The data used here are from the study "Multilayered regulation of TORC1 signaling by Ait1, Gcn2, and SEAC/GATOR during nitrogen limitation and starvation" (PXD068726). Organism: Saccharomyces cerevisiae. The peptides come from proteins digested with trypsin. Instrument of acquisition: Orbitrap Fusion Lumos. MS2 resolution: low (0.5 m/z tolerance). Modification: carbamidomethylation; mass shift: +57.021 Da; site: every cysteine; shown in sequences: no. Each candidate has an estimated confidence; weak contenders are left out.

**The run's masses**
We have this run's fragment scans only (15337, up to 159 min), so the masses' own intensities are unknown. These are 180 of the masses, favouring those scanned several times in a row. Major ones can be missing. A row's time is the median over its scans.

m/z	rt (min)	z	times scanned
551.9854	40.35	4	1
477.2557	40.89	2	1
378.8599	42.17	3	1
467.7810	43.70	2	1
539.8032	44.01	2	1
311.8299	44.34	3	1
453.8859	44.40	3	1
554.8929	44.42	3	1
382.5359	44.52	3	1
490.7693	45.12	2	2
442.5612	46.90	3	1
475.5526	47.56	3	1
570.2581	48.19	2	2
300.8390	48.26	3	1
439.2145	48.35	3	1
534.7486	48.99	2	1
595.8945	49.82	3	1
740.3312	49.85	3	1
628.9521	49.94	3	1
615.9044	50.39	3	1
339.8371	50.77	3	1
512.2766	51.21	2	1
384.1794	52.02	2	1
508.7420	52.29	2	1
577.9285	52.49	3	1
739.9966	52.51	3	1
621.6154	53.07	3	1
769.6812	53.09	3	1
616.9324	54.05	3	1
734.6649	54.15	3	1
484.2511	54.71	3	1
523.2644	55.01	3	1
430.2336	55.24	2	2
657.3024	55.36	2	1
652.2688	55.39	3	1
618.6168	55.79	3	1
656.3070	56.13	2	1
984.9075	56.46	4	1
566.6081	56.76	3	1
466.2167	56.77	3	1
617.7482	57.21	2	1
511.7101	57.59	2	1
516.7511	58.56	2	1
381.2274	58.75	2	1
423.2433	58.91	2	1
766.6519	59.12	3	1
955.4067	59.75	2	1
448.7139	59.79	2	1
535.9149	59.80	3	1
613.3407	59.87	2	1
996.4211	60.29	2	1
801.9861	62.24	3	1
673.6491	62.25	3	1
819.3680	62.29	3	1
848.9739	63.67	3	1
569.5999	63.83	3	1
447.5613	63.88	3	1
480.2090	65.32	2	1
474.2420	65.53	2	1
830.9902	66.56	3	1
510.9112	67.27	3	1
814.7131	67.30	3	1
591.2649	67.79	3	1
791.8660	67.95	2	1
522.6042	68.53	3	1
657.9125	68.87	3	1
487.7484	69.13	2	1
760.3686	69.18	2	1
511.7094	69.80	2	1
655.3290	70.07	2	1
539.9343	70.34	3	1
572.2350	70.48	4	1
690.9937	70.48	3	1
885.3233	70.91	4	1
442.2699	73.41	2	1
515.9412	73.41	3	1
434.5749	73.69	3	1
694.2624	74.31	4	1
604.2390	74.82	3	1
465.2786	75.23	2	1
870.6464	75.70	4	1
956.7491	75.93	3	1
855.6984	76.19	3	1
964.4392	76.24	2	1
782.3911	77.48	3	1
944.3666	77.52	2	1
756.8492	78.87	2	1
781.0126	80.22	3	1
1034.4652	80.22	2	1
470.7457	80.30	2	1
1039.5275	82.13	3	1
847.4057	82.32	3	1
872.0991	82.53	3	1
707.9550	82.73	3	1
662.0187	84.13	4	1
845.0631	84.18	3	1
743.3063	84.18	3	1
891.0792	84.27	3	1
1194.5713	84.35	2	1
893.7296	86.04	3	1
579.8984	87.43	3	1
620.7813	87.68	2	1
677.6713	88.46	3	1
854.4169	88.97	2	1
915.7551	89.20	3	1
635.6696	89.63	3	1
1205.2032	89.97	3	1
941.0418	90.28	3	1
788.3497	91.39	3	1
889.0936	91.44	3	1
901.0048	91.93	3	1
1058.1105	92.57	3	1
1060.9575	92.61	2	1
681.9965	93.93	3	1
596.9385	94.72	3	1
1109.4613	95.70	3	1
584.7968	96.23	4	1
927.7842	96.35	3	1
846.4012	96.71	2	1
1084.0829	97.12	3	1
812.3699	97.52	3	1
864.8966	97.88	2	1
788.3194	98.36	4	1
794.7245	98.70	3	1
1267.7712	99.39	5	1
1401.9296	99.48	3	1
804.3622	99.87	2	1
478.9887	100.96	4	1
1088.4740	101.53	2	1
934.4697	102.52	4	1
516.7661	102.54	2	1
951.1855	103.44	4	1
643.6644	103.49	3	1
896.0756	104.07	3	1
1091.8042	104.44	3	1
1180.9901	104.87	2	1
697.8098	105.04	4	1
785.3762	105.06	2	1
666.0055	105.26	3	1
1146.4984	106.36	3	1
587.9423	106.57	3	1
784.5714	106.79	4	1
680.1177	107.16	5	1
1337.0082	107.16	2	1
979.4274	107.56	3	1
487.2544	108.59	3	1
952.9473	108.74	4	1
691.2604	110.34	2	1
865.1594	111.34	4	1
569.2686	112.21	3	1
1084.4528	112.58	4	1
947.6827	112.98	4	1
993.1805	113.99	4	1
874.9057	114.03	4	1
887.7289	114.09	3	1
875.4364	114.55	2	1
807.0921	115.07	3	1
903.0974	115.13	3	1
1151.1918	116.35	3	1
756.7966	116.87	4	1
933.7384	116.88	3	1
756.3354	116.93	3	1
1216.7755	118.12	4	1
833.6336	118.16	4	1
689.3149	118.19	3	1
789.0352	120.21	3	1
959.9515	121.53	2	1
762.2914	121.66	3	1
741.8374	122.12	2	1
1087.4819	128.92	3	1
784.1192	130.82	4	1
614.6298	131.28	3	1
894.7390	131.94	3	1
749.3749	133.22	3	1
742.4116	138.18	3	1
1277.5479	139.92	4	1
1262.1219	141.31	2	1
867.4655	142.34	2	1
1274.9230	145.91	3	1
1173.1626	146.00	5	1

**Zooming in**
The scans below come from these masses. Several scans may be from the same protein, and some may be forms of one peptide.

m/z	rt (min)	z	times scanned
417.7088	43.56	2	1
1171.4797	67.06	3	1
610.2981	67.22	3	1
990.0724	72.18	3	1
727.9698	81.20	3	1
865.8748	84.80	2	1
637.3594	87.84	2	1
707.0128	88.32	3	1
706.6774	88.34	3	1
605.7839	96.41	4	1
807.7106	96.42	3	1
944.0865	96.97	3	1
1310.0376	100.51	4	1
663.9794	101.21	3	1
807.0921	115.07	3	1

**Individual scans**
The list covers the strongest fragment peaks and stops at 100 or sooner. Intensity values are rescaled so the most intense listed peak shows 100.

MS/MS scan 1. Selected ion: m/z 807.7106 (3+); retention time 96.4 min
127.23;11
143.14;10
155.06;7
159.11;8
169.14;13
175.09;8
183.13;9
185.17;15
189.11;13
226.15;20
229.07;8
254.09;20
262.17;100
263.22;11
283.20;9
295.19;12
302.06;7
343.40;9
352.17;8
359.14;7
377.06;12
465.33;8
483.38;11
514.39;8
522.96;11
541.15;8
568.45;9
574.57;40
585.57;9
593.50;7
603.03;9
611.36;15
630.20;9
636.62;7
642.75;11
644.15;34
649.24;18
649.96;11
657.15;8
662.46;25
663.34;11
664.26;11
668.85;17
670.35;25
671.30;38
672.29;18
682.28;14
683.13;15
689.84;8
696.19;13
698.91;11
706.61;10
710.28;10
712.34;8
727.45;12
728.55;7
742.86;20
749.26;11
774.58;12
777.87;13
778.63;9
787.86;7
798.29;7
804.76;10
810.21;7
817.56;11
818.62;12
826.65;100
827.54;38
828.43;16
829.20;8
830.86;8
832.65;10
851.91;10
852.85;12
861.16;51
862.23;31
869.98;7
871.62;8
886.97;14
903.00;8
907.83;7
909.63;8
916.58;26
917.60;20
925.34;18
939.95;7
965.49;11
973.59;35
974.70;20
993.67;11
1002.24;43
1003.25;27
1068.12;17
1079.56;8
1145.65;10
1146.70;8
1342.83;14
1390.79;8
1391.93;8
Best hit: STMGPQS[+79.9663]PTLGILEEERHDSR with an M+1 precursor, likely, 80% or S[+79.9663]TMGPQSPTLGILEEERHDSR with an M+1 precursor, long shot, 5% or ST[+79.9663]MGPQSPTLGILEEERHDSR with an M+1 precursor, long shot, 5%
From: Transcription factor MBP1 (MBP1, P39678)
Explained peaks (top candidate): y_1+ at 175.09, y_2+ at 262.17, y_4+ at 514.39, y_5+ at 670.35, y_10++ at 642.75, y_12++ at 727.45, y_13++ at 777.87, y_14++ at 826.65, b_2+ at 189.11, y_15-H3PO4++ at 861.16, y_15-H3PO4+++ at 574.57, y_18-H3PO4++ at 1002.24, y_19-H3PO4+++ at 712.34, b_3-H2O+ at 302.06, b_4+ or y_3+ at 377.06, y_11++ or b_7-H3PO4+ at 671.30, b_18-H3PO4++ or y_17-H3PO4++ at 973.59

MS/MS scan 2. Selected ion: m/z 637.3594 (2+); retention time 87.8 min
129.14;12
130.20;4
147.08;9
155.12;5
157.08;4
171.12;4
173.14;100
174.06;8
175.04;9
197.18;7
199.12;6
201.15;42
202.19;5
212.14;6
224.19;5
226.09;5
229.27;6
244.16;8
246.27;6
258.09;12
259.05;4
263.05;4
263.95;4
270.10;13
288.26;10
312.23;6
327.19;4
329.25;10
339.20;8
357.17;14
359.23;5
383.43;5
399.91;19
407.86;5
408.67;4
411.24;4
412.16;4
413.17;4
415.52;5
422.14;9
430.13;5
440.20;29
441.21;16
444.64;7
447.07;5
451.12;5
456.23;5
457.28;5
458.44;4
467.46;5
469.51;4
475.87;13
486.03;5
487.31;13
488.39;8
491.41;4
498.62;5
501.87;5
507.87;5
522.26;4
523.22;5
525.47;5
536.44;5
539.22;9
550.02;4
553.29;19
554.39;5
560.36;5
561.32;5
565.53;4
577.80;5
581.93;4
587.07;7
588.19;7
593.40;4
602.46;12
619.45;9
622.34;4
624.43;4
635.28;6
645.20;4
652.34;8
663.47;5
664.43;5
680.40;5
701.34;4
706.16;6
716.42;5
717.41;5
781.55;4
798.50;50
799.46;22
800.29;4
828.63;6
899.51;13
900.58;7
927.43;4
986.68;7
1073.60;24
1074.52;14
Best hit: SLSSTPVDQIVK, near certain, 99%
From: Proline dehydrogenase, mitochondrial (PUT1, P09368)
Explained peaks: y_1+ at 147.08, y_2+ at 246.27, y_3+ at 359.23, y_4+ at 487.31, y_5+ at 602.46, y_6+ at 701.34, y_7+ at 798.50, y_7++ at 399.91, y_8+ at 899.51, y_10+ at 1073.60, b_2+ at 201.15, b_3+ at 288.26, y_1-H2O+ at 129.14, b_3-H2O+ at 270.10, b_4-H2O+ at 357.17, a_2+ at 173.14, y_7+ iso1 at 799.46, y_8+ iso1 at 900.58, y_10+ iso1 at 1074.52

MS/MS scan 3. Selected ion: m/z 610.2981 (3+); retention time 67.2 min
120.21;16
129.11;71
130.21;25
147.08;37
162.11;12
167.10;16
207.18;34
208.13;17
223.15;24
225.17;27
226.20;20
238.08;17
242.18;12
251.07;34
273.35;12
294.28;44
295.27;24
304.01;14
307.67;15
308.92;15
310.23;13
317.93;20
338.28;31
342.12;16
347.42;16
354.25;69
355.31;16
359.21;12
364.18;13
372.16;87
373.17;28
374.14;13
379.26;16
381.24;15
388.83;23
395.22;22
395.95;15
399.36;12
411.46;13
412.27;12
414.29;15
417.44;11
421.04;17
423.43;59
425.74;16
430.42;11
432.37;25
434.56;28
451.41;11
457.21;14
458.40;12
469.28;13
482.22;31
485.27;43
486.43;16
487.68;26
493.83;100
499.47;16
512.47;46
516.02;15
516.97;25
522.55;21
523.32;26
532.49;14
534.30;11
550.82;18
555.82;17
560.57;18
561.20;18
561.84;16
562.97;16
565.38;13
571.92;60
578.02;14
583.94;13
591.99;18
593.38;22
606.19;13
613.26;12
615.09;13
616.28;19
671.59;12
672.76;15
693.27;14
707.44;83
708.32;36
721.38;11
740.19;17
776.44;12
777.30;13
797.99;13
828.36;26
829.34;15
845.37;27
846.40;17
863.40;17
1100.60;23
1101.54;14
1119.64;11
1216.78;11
Best hit: FSHIKPSASS[+79.9663]PQSTFK, toss-up, 60% or FSHIKPSAS[+79.9663]SPQSTFK, long shot, 35%
From: Protein STB1 (STB1, P42845)
Explained peaks (top candidate): y_1+ at 147.08, y_2+ at 294.28, y_3+ at 395.22, y_4+ at 482.22, y_6+ at 707.44, y_9++ at 516.97, y_12++ at 672.76, y_14++ at 797.99, b_3+ at 372.16, b_4+ at 485.27, b_5+ at 613.26, b_7++ at 399.36, y_1-H2O+ at 129.11, y_7-H3PO4+ at 776.44, y_8-H3PO4+ at 863.40, y_8-H3PO4++ at 432.37, a_2+ at 207.18, y_6++ or b_3-H2O+ at 354.25, prec-H3PO4+++ at 578.02, b_3+ iso1 at 373.17, b_4+ iso1 at 486.43, y_6+ iso1 at 708.32

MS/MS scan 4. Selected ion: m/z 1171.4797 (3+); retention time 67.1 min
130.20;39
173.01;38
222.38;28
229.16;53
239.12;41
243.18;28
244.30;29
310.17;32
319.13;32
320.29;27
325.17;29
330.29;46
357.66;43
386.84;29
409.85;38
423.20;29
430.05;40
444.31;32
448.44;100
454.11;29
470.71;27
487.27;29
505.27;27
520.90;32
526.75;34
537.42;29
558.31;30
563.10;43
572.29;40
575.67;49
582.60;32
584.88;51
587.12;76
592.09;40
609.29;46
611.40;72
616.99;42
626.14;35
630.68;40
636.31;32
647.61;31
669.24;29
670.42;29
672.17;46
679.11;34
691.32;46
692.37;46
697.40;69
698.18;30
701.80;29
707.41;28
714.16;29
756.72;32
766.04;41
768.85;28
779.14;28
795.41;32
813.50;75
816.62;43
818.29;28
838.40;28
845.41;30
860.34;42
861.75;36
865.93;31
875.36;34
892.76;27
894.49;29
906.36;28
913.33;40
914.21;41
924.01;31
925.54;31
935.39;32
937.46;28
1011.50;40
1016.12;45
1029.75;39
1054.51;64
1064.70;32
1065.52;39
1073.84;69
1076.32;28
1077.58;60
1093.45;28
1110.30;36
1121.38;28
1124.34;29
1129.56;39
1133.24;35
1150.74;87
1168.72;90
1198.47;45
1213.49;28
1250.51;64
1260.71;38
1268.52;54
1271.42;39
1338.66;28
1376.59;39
Best hit: EVDEHSNENNVATLNNEEDGGS[+79.9663]AGEEKDEGDK with an M+1 precursor, very likely, 85%
From: ULP1-interacting protein 4 (UIP4, Q08926)
Explained peaks: y_3+ at 319.13, y_4+ at 448.44, y_5+ at 563.10, y_6+ at 691.32, y_10+ at 1077.58, b_2+ at 229.16, b_6+ at 697.40, b_8++ at 470.71, b_9+ at 1054.51, b_10++ at 584.88, b_12+ at 1338.66, y_2-H2O+ at 244.30, y_13-H3PO4+ at 1260.71

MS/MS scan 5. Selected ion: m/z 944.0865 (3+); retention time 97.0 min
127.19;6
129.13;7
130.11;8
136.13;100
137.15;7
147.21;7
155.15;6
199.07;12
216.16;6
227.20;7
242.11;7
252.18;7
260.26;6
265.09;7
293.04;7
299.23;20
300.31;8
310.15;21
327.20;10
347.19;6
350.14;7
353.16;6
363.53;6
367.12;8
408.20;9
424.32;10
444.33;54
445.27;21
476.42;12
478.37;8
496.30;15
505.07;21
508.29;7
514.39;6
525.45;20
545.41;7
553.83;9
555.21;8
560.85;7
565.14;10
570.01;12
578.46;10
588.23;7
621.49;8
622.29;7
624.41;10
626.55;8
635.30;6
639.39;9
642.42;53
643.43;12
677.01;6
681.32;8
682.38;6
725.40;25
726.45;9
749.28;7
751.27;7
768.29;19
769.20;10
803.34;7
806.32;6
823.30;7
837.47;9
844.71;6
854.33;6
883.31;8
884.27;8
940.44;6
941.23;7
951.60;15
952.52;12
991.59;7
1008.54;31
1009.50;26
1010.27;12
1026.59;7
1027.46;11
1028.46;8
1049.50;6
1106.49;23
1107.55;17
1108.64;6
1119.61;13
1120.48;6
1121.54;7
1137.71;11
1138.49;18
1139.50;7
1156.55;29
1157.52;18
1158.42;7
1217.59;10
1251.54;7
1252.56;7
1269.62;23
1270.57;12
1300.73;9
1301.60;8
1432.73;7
Best hit: TAHNTNEN[+0.9840]GSELYYEGPET[+79.9663]PTPSLK, very likely, 85%
From: ULP1-interacting protein 4 (UIP4, Q08926)
Explained peaks: y_1+ at 147.21, y_2+ at 260.26, y_3+ at 347.19, y_4+ at 444.33, y_5+ at 545.41, y_6+ at 642.42, y_7+ at 823.30, y_9+ at 1049.50, y_10+ at 1106.49, y_10++ at 553.83, b_3+ at 310.15, b_4+ at 424.32, b_6+ at 639.39, b_7+ at 768.29, b_8+ at 883.31, b_9+ at 940.44, b_10+ at 1027.46, b_10++ at 514.39, b_11+ at 1156.55, b_12+ at 1269.62, b_12++ at 635.30, b_13+ at 1432.73, y_1-H2O+ at 129.13, y_1-NH3+ at 130.11, y_6-H2O+ at 624.41, y_7-H3PO4+ at 725.40, y_9-H3PO4+ at 951.60, y_9-H3PO4++ at 476.42, y_10-H3PO4+ at 1008.54, y_11-H3PO4+ at 1137.71, y_11-H2O+ at 1217.59, y_12-H3PO4+ at 1300.73, b_2-H2O+ at 155.15, b_5-NH3+ at 508.29, b_7-NH3+ at 751.27, b_11-H2O+ at 1138.49, b_12-H2O+ at 1251.54, b_12-H2O++ at 626.55, y_9++ or b_5+ at 525.45, Imm-Y at 136.13, y_4+ iso1 at 445.27, y_6+ iso1 at 643.43, y_7-H3PO4+ iso1 at 726.45, b_7+ iso1 at 769.20, b_10+ iso1 at 1028.46, y_10+ iso1 at 1107.55, b_11+ iso1 at 1157.52, b_12+ iso1 at 1270.57, y_12-H3PO4+ iso1 at 1301.60

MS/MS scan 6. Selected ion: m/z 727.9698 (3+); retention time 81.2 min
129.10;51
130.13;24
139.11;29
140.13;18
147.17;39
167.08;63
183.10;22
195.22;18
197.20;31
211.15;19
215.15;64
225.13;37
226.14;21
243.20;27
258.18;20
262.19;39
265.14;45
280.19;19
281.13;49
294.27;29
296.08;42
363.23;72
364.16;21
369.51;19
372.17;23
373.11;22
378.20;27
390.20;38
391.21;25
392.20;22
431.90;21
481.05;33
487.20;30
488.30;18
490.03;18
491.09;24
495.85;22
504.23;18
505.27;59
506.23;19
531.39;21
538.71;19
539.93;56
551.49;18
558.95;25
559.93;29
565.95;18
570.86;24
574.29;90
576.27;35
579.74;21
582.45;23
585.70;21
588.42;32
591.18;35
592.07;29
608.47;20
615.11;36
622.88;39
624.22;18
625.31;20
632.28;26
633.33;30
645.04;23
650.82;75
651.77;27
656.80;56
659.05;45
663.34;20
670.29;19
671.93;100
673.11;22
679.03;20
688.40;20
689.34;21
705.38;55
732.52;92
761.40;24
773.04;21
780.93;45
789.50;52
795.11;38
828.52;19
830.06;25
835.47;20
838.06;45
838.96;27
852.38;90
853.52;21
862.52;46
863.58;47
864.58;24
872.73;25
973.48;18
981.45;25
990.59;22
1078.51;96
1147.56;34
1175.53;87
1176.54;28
Best hit: ELS[+79.9663]PNFS[+79.9663]QEQTENKQDK, near certain, 99%
From: ULP1-interacting protein 4 (UIP4, Q08926)
Explained peaks: y_1+ at 147.17, y_2+ at 262.19, y_3+ at 390.20, y_5+ at 632.28, y_6+ at 761.40, y_7+ at 862.52, y_7++ at 431.90, y_8+ at 990.59, y_8++ at 495.85, y_10++ at 624.22, b_2+ at 243.20, y_1-H2O+ at 129.10, b_6-H3PO4+ at 670.29, a_2+ at 215.15, y_14-H3PO4++ or y_13++ at 838.06

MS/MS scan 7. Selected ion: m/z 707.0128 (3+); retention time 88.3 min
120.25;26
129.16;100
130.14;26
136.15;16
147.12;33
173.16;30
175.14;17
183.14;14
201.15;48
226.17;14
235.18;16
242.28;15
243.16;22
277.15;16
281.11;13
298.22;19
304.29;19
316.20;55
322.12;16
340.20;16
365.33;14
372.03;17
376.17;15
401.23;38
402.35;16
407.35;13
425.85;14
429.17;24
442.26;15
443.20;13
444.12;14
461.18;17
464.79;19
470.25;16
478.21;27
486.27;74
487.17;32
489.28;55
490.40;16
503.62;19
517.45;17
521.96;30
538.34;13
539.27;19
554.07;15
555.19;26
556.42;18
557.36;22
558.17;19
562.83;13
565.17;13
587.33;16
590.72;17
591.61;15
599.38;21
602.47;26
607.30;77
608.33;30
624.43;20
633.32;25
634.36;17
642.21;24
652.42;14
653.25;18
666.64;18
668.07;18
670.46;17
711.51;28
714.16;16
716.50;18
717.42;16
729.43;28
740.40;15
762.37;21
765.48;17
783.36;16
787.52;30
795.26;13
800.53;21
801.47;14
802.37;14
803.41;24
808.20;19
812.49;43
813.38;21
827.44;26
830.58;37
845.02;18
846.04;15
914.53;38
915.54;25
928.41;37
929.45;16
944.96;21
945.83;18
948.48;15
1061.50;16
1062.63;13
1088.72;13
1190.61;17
Best hit: LSDIKLEDFETSSS[+79.9663]PNKK with an M+1 precursor, very likely, 95%
From: Uroporphyrinogen-III C-methyltransferase (MET1, P36150)
Explained peaks: y_1+ at 147.12, y_4+ at 486.27, y_5+ at 653.25, y_6+ at 740.40, y_7+ at 827.44, y_8+ at 928.41, b_2+ at 201.15, b_3+ at 316.20, b_4+ at 429.17, b_5+ at 557.36, b_6+ at 670.46, b_8+ at 914.53, b_9+ at 1061.50, b_10+ at 1190.61, y_1-H2O+ at 129.16, y_7-H3PO4+ at 729.43, b_2-H2O+ at 183.14, b_6-H2O+ at 652.42, a_2+ at 173.16, a_4+ at 401.23, Imm-F at 120.25, y_4+ iso1 at 487.17, b_8+ iso1 at 915.54, y_8+ iso1 at 929.45, b_9+ iso1 at 1062.63

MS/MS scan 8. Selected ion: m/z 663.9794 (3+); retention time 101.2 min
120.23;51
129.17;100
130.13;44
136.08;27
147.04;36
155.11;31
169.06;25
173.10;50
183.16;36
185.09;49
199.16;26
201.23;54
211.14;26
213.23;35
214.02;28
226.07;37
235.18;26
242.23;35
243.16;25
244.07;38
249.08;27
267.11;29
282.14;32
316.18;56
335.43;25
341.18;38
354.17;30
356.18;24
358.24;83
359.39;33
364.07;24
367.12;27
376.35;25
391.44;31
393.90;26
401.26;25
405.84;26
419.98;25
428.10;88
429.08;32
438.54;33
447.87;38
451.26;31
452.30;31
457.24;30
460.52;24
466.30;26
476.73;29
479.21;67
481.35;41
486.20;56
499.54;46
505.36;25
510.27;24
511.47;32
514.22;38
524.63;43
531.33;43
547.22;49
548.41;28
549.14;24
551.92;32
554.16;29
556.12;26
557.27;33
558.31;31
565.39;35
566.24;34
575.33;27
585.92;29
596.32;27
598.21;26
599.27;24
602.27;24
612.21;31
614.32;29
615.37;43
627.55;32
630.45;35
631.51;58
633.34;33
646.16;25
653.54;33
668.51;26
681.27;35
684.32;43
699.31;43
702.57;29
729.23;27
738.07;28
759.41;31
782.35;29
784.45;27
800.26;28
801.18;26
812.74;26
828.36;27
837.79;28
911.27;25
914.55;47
Best hit: LSDIKLEDFETSSS[+79.9663]PNK, very likely, 95%
From: Uroporphyrinogen-III C-methyltransferase (MET1, P36150)
Explained peaks: y_1+ at 147.04, y_3+ at 358.24, y_5+ at 612.21, y_6+ at 699.31, y_7+ at 800.26, b_2+ at 201.23, b_3+ at 316.18, b_5+ at 557.27, b_8+ at 914.55, b_9++ at 531.33, y_1-H2O+ at 129.17, y_7-H2O+ at 782.35, y_12-H3PO4++ at 668.51, a_2+ at 173.10, prec-H3PO4+++ at 631.51, Imm-F at 120.23

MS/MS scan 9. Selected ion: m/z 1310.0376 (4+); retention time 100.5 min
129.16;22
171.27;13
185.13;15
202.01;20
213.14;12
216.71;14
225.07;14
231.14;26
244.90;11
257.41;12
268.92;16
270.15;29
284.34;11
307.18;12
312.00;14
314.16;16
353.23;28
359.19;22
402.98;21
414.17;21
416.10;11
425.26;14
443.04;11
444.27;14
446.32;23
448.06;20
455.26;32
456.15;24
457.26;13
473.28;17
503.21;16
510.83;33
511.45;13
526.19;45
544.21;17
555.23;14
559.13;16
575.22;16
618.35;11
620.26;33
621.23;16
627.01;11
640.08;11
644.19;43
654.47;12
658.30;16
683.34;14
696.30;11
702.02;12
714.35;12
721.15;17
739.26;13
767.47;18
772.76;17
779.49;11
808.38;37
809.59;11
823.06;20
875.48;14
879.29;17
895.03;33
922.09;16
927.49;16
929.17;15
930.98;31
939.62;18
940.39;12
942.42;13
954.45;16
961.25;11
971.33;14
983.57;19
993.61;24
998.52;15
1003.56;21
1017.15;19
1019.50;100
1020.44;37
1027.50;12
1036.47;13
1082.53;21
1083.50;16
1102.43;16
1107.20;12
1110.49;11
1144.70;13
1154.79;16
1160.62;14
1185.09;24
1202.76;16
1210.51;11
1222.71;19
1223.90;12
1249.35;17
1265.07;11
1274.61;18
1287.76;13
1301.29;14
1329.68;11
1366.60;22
Best hit: no confident match

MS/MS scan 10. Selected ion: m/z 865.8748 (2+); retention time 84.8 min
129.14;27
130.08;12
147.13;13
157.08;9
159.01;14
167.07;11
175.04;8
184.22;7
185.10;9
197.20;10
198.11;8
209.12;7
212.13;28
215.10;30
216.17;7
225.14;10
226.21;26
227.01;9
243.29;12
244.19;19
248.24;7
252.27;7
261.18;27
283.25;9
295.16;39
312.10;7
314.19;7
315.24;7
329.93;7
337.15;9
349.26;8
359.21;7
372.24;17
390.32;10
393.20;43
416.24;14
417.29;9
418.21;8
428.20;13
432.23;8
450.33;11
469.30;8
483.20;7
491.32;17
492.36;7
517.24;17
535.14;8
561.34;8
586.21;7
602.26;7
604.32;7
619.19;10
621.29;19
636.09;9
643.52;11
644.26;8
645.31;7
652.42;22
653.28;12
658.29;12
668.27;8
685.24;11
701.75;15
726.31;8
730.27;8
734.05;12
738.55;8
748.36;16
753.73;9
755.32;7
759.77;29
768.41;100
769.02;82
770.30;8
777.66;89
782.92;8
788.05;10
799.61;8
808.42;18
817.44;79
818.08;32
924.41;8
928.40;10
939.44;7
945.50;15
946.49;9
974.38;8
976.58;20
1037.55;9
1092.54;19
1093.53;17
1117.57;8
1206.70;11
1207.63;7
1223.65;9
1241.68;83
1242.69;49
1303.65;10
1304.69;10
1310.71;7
Best hit: ELS[+79.9663]PNFSQEQTENK, toss-up, 55% or ELSPNFS[+79.9663]QEQTENK, toss-up, 40%
From: ULP1-interacting protein 4 (UIP4, Q08926)
Explained peaks (top candidate): y_1+ at 147.13, y_2+ at 261.18, y_3+ at 390.32, y_4+ at 491.32, y_5+ at 619.19, y_6+ at 748.36, b_2+ at 243.29, b_5+ at 621.29, b_6+ at 768.41, y_1-H2O+ at 129.14, y_2-NH3+ at 244.19, y_3-H2O+ at 372.24, y_5-NH3+ at 602.26, y_6-H2O+ at 730.27, y_8-H2O+ at 945.50, y_9-H2O+ at 1092.54, y_11-H2O+ at 1303.65, y_11-NH3+ at 1304.69, b_2-H2O+ at 225.14, b_3-H3PO4+ at 312.10, b_5-NH3+ at 604.32, a_2+ at 215.10, y_4+ iso1 at 492.36, y_8-H2O+ iso1 at 946.49, y_9-H2O+ iso1 at 1093.53

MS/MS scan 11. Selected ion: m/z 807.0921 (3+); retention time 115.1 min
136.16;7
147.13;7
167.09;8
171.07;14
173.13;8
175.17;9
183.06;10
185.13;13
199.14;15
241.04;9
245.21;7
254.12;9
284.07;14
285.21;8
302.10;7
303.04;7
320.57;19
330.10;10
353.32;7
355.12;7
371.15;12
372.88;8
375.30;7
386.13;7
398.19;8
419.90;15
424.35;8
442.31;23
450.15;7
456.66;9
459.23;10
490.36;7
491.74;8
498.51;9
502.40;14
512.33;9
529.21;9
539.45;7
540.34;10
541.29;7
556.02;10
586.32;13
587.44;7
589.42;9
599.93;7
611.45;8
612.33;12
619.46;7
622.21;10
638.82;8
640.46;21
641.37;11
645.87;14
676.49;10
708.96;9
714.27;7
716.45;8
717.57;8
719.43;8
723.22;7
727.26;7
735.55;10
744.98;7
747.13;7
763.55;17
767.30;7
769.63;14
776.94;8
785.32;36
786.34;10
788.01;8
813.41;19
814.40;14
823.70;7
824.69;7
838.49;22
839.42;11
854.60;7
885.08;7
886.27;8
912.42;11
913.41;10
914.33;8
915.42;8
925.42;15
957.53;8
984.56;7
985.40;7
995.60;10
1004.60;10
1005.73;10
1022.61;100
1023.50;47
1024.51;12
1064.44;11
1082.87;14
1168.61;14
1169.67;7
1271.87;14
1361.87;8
Best hit: RYS[+79.9663]LNVVTSPSIPSPTPSAPIR, likely, 80% or RY[+79.9663]SLNVVTSPSIPSPTPSAPIR, long shot, 20%
From: GTP-binding protein YPT11 (YPT11, P48559)
Explained peaks (top candidate): y_1+ at 175.17, y_6+ at 640.46, y_8+ at 838.49, y_8++ at 419.90, y_9+ at 925.42, y_10+ at 1022.61, b_5+ at 714.27, b_6+ at 813.41, b_7+ at 912.42, b_7++ at 456.66, y_10-H2O+ at 1004.60, b_2-H2O+ at 302.10, b_8-H2O+ at 995.60, a_3+ at 459.23, a_6+ at 785.32, Imm-Y at 136.16, y_6+ iso1 at 641.37, y_8+ iso1 at 839.42, y_10+ iso1 at 1023.50

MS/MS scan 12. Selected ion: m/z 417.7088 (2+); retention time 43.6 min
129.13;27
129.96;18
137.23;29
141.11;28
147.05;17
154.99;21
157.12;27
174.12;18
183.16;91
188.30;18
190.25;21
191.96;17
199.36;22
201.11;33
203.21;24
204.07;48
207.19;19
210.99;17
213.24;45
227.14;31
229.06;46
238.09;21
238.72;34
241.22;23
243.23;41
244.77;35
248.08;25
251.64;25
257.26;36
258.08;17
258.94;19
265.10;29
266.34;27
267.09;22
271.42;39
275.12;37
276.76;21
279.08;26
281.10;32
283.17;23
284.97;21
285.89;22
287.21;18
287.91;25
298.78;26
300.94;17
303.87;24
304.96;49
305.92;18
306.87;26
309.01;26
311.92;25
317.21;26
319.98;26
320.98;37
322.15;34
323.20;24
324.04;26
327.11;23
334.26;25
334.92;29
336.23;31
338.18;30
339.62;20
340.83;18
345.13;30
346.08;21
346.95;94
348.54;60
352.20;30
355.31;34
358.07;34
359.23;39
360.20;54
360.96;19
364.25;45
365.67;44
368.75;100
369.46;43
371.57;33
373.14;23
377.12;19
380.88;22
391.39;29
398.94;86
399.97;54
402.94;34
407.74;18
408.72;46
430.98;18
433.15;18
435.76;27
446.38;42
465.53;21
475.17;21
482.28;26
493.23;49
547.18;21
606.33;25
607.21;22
Best hit: EVIECGK, likely, 70%
From: Proline dehydrogenase, mitochondrial (PUT1, P09368), if the peptide is right
Explained peaks: y_1+ at 147.05, y_2+ at 204.07, y_3+ at 364.25, y_4+ at 493.23, y_5+ at 606.33, b_2+ at 229.06, a_2+ at 201.11, prec-H2O++ at 408.72

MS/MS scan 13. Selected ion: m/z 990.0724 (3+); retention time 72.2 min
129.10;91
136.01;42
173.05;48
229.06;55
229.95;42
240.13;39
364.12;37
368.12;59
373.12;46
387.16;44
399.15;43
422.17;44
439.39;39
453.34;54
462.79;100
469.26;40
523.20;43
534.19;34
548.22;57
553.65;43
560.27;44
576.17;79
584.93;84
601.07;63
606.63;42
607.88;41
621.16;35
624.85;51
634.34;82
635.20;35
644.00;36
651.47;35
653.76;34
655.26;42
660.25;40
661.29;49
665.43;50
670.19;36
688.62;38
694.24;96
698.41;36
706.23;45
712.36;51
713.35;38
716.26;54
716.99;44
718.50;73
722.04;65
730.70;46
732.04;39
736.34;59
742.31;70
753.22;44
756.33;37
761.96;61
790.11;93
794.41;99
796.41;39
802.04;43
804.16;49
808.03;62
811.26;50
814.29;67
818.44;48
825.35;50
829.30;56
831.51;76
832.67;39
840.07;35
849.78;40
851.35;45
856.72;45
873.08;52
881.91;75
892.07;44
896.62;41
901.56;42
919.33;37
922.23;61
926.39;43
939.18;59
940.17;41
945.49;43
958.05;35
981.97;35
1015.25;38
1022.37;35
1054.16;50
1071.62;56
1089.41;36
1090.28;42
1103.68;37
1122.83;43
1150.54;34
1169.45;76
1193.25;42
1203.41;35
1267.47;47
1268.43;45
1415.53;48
Best hit: EVDEHSNENNVATLNNEEDGGS[+79.9663]AGEEK with an M+1 precursor, very likely, 90%
From: ULP1-interacting protein 4 (UIP4, Q08926)
Explained peaks: y_8+ at 814.29, y_13+ at 1415.53, b_2+ at 229.06, b_7+ at 811.26, b_11+ at 1267.47, y_11-H3PO4+ at 1089.41, b_11+ iso1 at 1268.43

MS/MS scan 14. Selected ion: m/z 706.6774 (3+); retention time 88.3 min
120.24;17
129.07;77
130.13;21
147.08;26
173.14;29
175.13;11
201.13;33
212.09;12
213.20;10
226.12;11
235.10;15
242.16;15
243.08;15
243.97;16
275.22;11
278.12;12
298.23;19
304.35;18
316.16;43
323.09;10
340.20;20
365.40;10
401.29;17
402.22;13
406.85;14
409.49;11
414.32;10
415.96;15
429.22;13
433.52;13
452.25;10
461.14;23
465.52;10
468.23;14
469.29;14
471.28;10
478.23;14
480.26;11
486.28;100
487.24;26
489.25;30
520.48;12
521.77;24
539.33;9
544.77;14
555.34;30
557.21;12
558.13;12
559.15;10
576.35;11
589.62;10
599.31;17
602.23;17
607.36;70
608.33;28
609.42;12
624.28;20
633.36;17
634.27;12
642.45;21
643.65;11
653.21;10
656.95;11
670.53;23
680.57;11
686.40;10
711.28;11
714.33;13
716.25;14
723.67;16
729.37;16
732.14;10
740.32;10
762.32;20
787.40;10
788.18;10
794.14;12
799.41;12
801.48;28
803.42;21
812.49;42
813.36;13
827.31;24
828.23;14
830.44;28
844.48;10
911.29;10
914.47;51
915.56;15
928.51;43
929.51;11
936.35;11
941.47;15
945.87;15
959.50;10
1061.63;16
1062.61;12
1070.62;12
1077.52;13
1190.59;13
Against scan 8, this peptide measures about 128.09 Da heavier. Recurring here: scan 8's b_2+, b_3+, b_8+ and y_1+. Moved by the same mass: scan 8's y_3+ to 486.28 (y_4+ here), y_5+ to 740.32 (y_6+ here), y_6+ to 827.31 (y_7+ here), y_7+ to 928.51 (y_8+ here).
Best hit: LSDIKLEDFETSSS[+79.9663]PNKK, near certain, 98%
From: Uroporphyrinogen-III C-methyltransferase (MET1, P36150)
Explained peaks: y_1+ at 147.08, y_2+ at 275.22, y_4+ at 486.28, y_5+ at 653.21, y_6+ at 740.32, y_7+ at 827.31, y_8+ at 928.51, b_2+ at 201.13, b_3+ at 316.16, b_4+ at 429.22, b_7+ at 799.41, b_8+ at 914.47, b_9+ at 1061.63, b_10+ at 1190.59, y_1-H2O+ at 129.07, y_5-H3PO4+ at 555.34, y_7-H3PO4+ at 729.37, y_8-H3PO4+ at 830.44, y_16-H3PO4+++ at 607.36, b_5-H2O+ at 539.33, a_2+ at 173.14, y_6-H3PO4+ or a_6+ at 642.45, y_16++ or y_9-H3PO4+ at 959.50, y_4+ iso1 at 487.24, y_7+ iso1 at 828.23, b_8+ iso1 at 915.56, y_8+ iso1 at 929.51, b_9+ iso1 at 1062.61

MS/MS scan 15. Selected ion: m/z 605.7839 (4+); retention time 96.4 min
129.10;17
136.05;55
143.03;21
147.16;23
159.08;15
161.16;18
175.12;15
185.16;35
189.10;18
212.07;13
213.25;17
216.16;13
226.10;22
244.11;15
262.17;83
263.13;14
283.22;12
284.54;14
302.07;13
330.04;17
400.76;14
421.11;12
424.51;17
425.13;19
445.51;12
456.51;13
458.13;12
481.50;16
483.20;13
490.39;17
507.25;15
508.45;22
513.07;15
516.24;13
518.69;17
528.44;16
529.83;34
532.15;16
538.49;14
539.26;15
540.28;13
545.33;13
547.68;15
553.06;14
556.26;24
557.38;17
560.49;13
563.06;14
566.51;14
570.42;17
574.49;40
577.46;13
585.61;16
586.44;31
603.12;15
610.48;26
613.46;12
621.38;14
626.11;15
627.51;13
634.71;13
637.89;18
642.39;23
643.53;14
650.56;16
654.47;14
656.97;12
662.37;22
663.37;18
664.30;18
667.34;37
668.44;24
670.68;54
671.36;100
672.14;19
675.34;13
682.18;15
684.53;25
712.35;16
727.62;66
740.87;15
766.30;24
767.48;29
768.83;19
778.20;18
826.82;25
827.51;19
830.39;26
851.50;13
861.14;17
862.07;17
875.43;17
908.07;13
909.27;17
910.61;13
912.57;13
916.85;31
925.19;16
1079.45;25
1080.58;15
Best hit: STMGPQS[+79.9663]PTLGILEEERHDSR, likely, 75% or STMGPQSPT[+79.9663]LGILEEERHDSR, long shot, 10% or S[+79.9663]TMGPQSPTLGILEEERHDSR, long shot, 5% or ST[+79.9663]MGPQSPTLGILEEERHDSR, long shot, 5%
From: Transcription factor MBP1 (MBP1, P39678)
Explained peaks (top candidate): y_1+ at 175.12, y_2+ at 262.17, y_10++ at 642.39, y_12++ at 727.62, y_13++ at 778.20, y_11++ or y_5+ at 670.68, y_14++ or b_16-H3PO4++ at 826.82

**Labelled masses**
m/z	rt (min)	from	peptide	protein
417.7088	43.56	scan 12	EVIECGK (uncertain)	PUT1, if the peptide is right
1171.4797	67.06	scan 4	EVDEHSNENNVATLNNEEDGGS[+79.9663]AGEEKDEGDK with an M+1 precursor	UIP4
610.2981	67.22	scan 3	FSHIKPSASS[+79.9663]PQSTFK (site uncertain)	STB1
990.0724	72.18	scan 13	EVDEHSNENNVATLNNEEDGGS[+79.9663]AGEEK with an M+1 precursor	UIP4
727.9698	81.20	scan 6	ELS[+79.9663]PNFS[+79.9663]QEQTENKQDK	UIP4
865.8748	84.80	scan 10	ELS[+79.9663]PNFSQEQTENK (site uncertain)	UIP4
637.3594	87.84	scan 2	SLSSTPVDQIVK	PUT1
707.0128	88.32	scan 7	LSDIKLEDFETSSS[+79.9663]PNKK with an M+1 precursor	MET1
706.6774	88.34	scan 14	LSDIKLEDFETSSS[+79.9663]PNKK	MET1
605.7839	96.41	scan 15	STMGPQS[+79.9663]PTLGILEEERHDSR (site uncertain)	MBP1
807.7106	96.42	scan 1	STMGPQS[+79.9663]PTLGILEEERHDSR with an M+1 precursor (site uncertain)	MBP1
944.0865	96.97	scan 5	TAHNTNEN[+0.9840]GSELYYEGPET[+79.9663]PTPSLK	UIP4
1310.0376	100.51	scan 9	unknown	-
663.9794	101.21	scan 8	LSDIKLEDFETSSS[+79.9663]PNK	MET1
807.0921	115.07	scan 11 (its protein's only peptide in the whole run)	RYS[+79.9663]LNVVTSPSIPSPTPSAPIR (site uncertain)	YPT11 (rests on one peptide)

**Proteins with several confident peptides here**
- Scans 4, 5, 6, 10 and 13: 5 peptides of ULP1-interacting protein 4 (UIP4, Q08926). These scans cover residues 77-133 and 183-199 of its 304 residues.
- Scans 7, 8 and 14: 2 peptides of Uroporphyrinogen-III C-methyltransferase (MET1, P36150). These scans cover residues 269-286 of its 593 residues.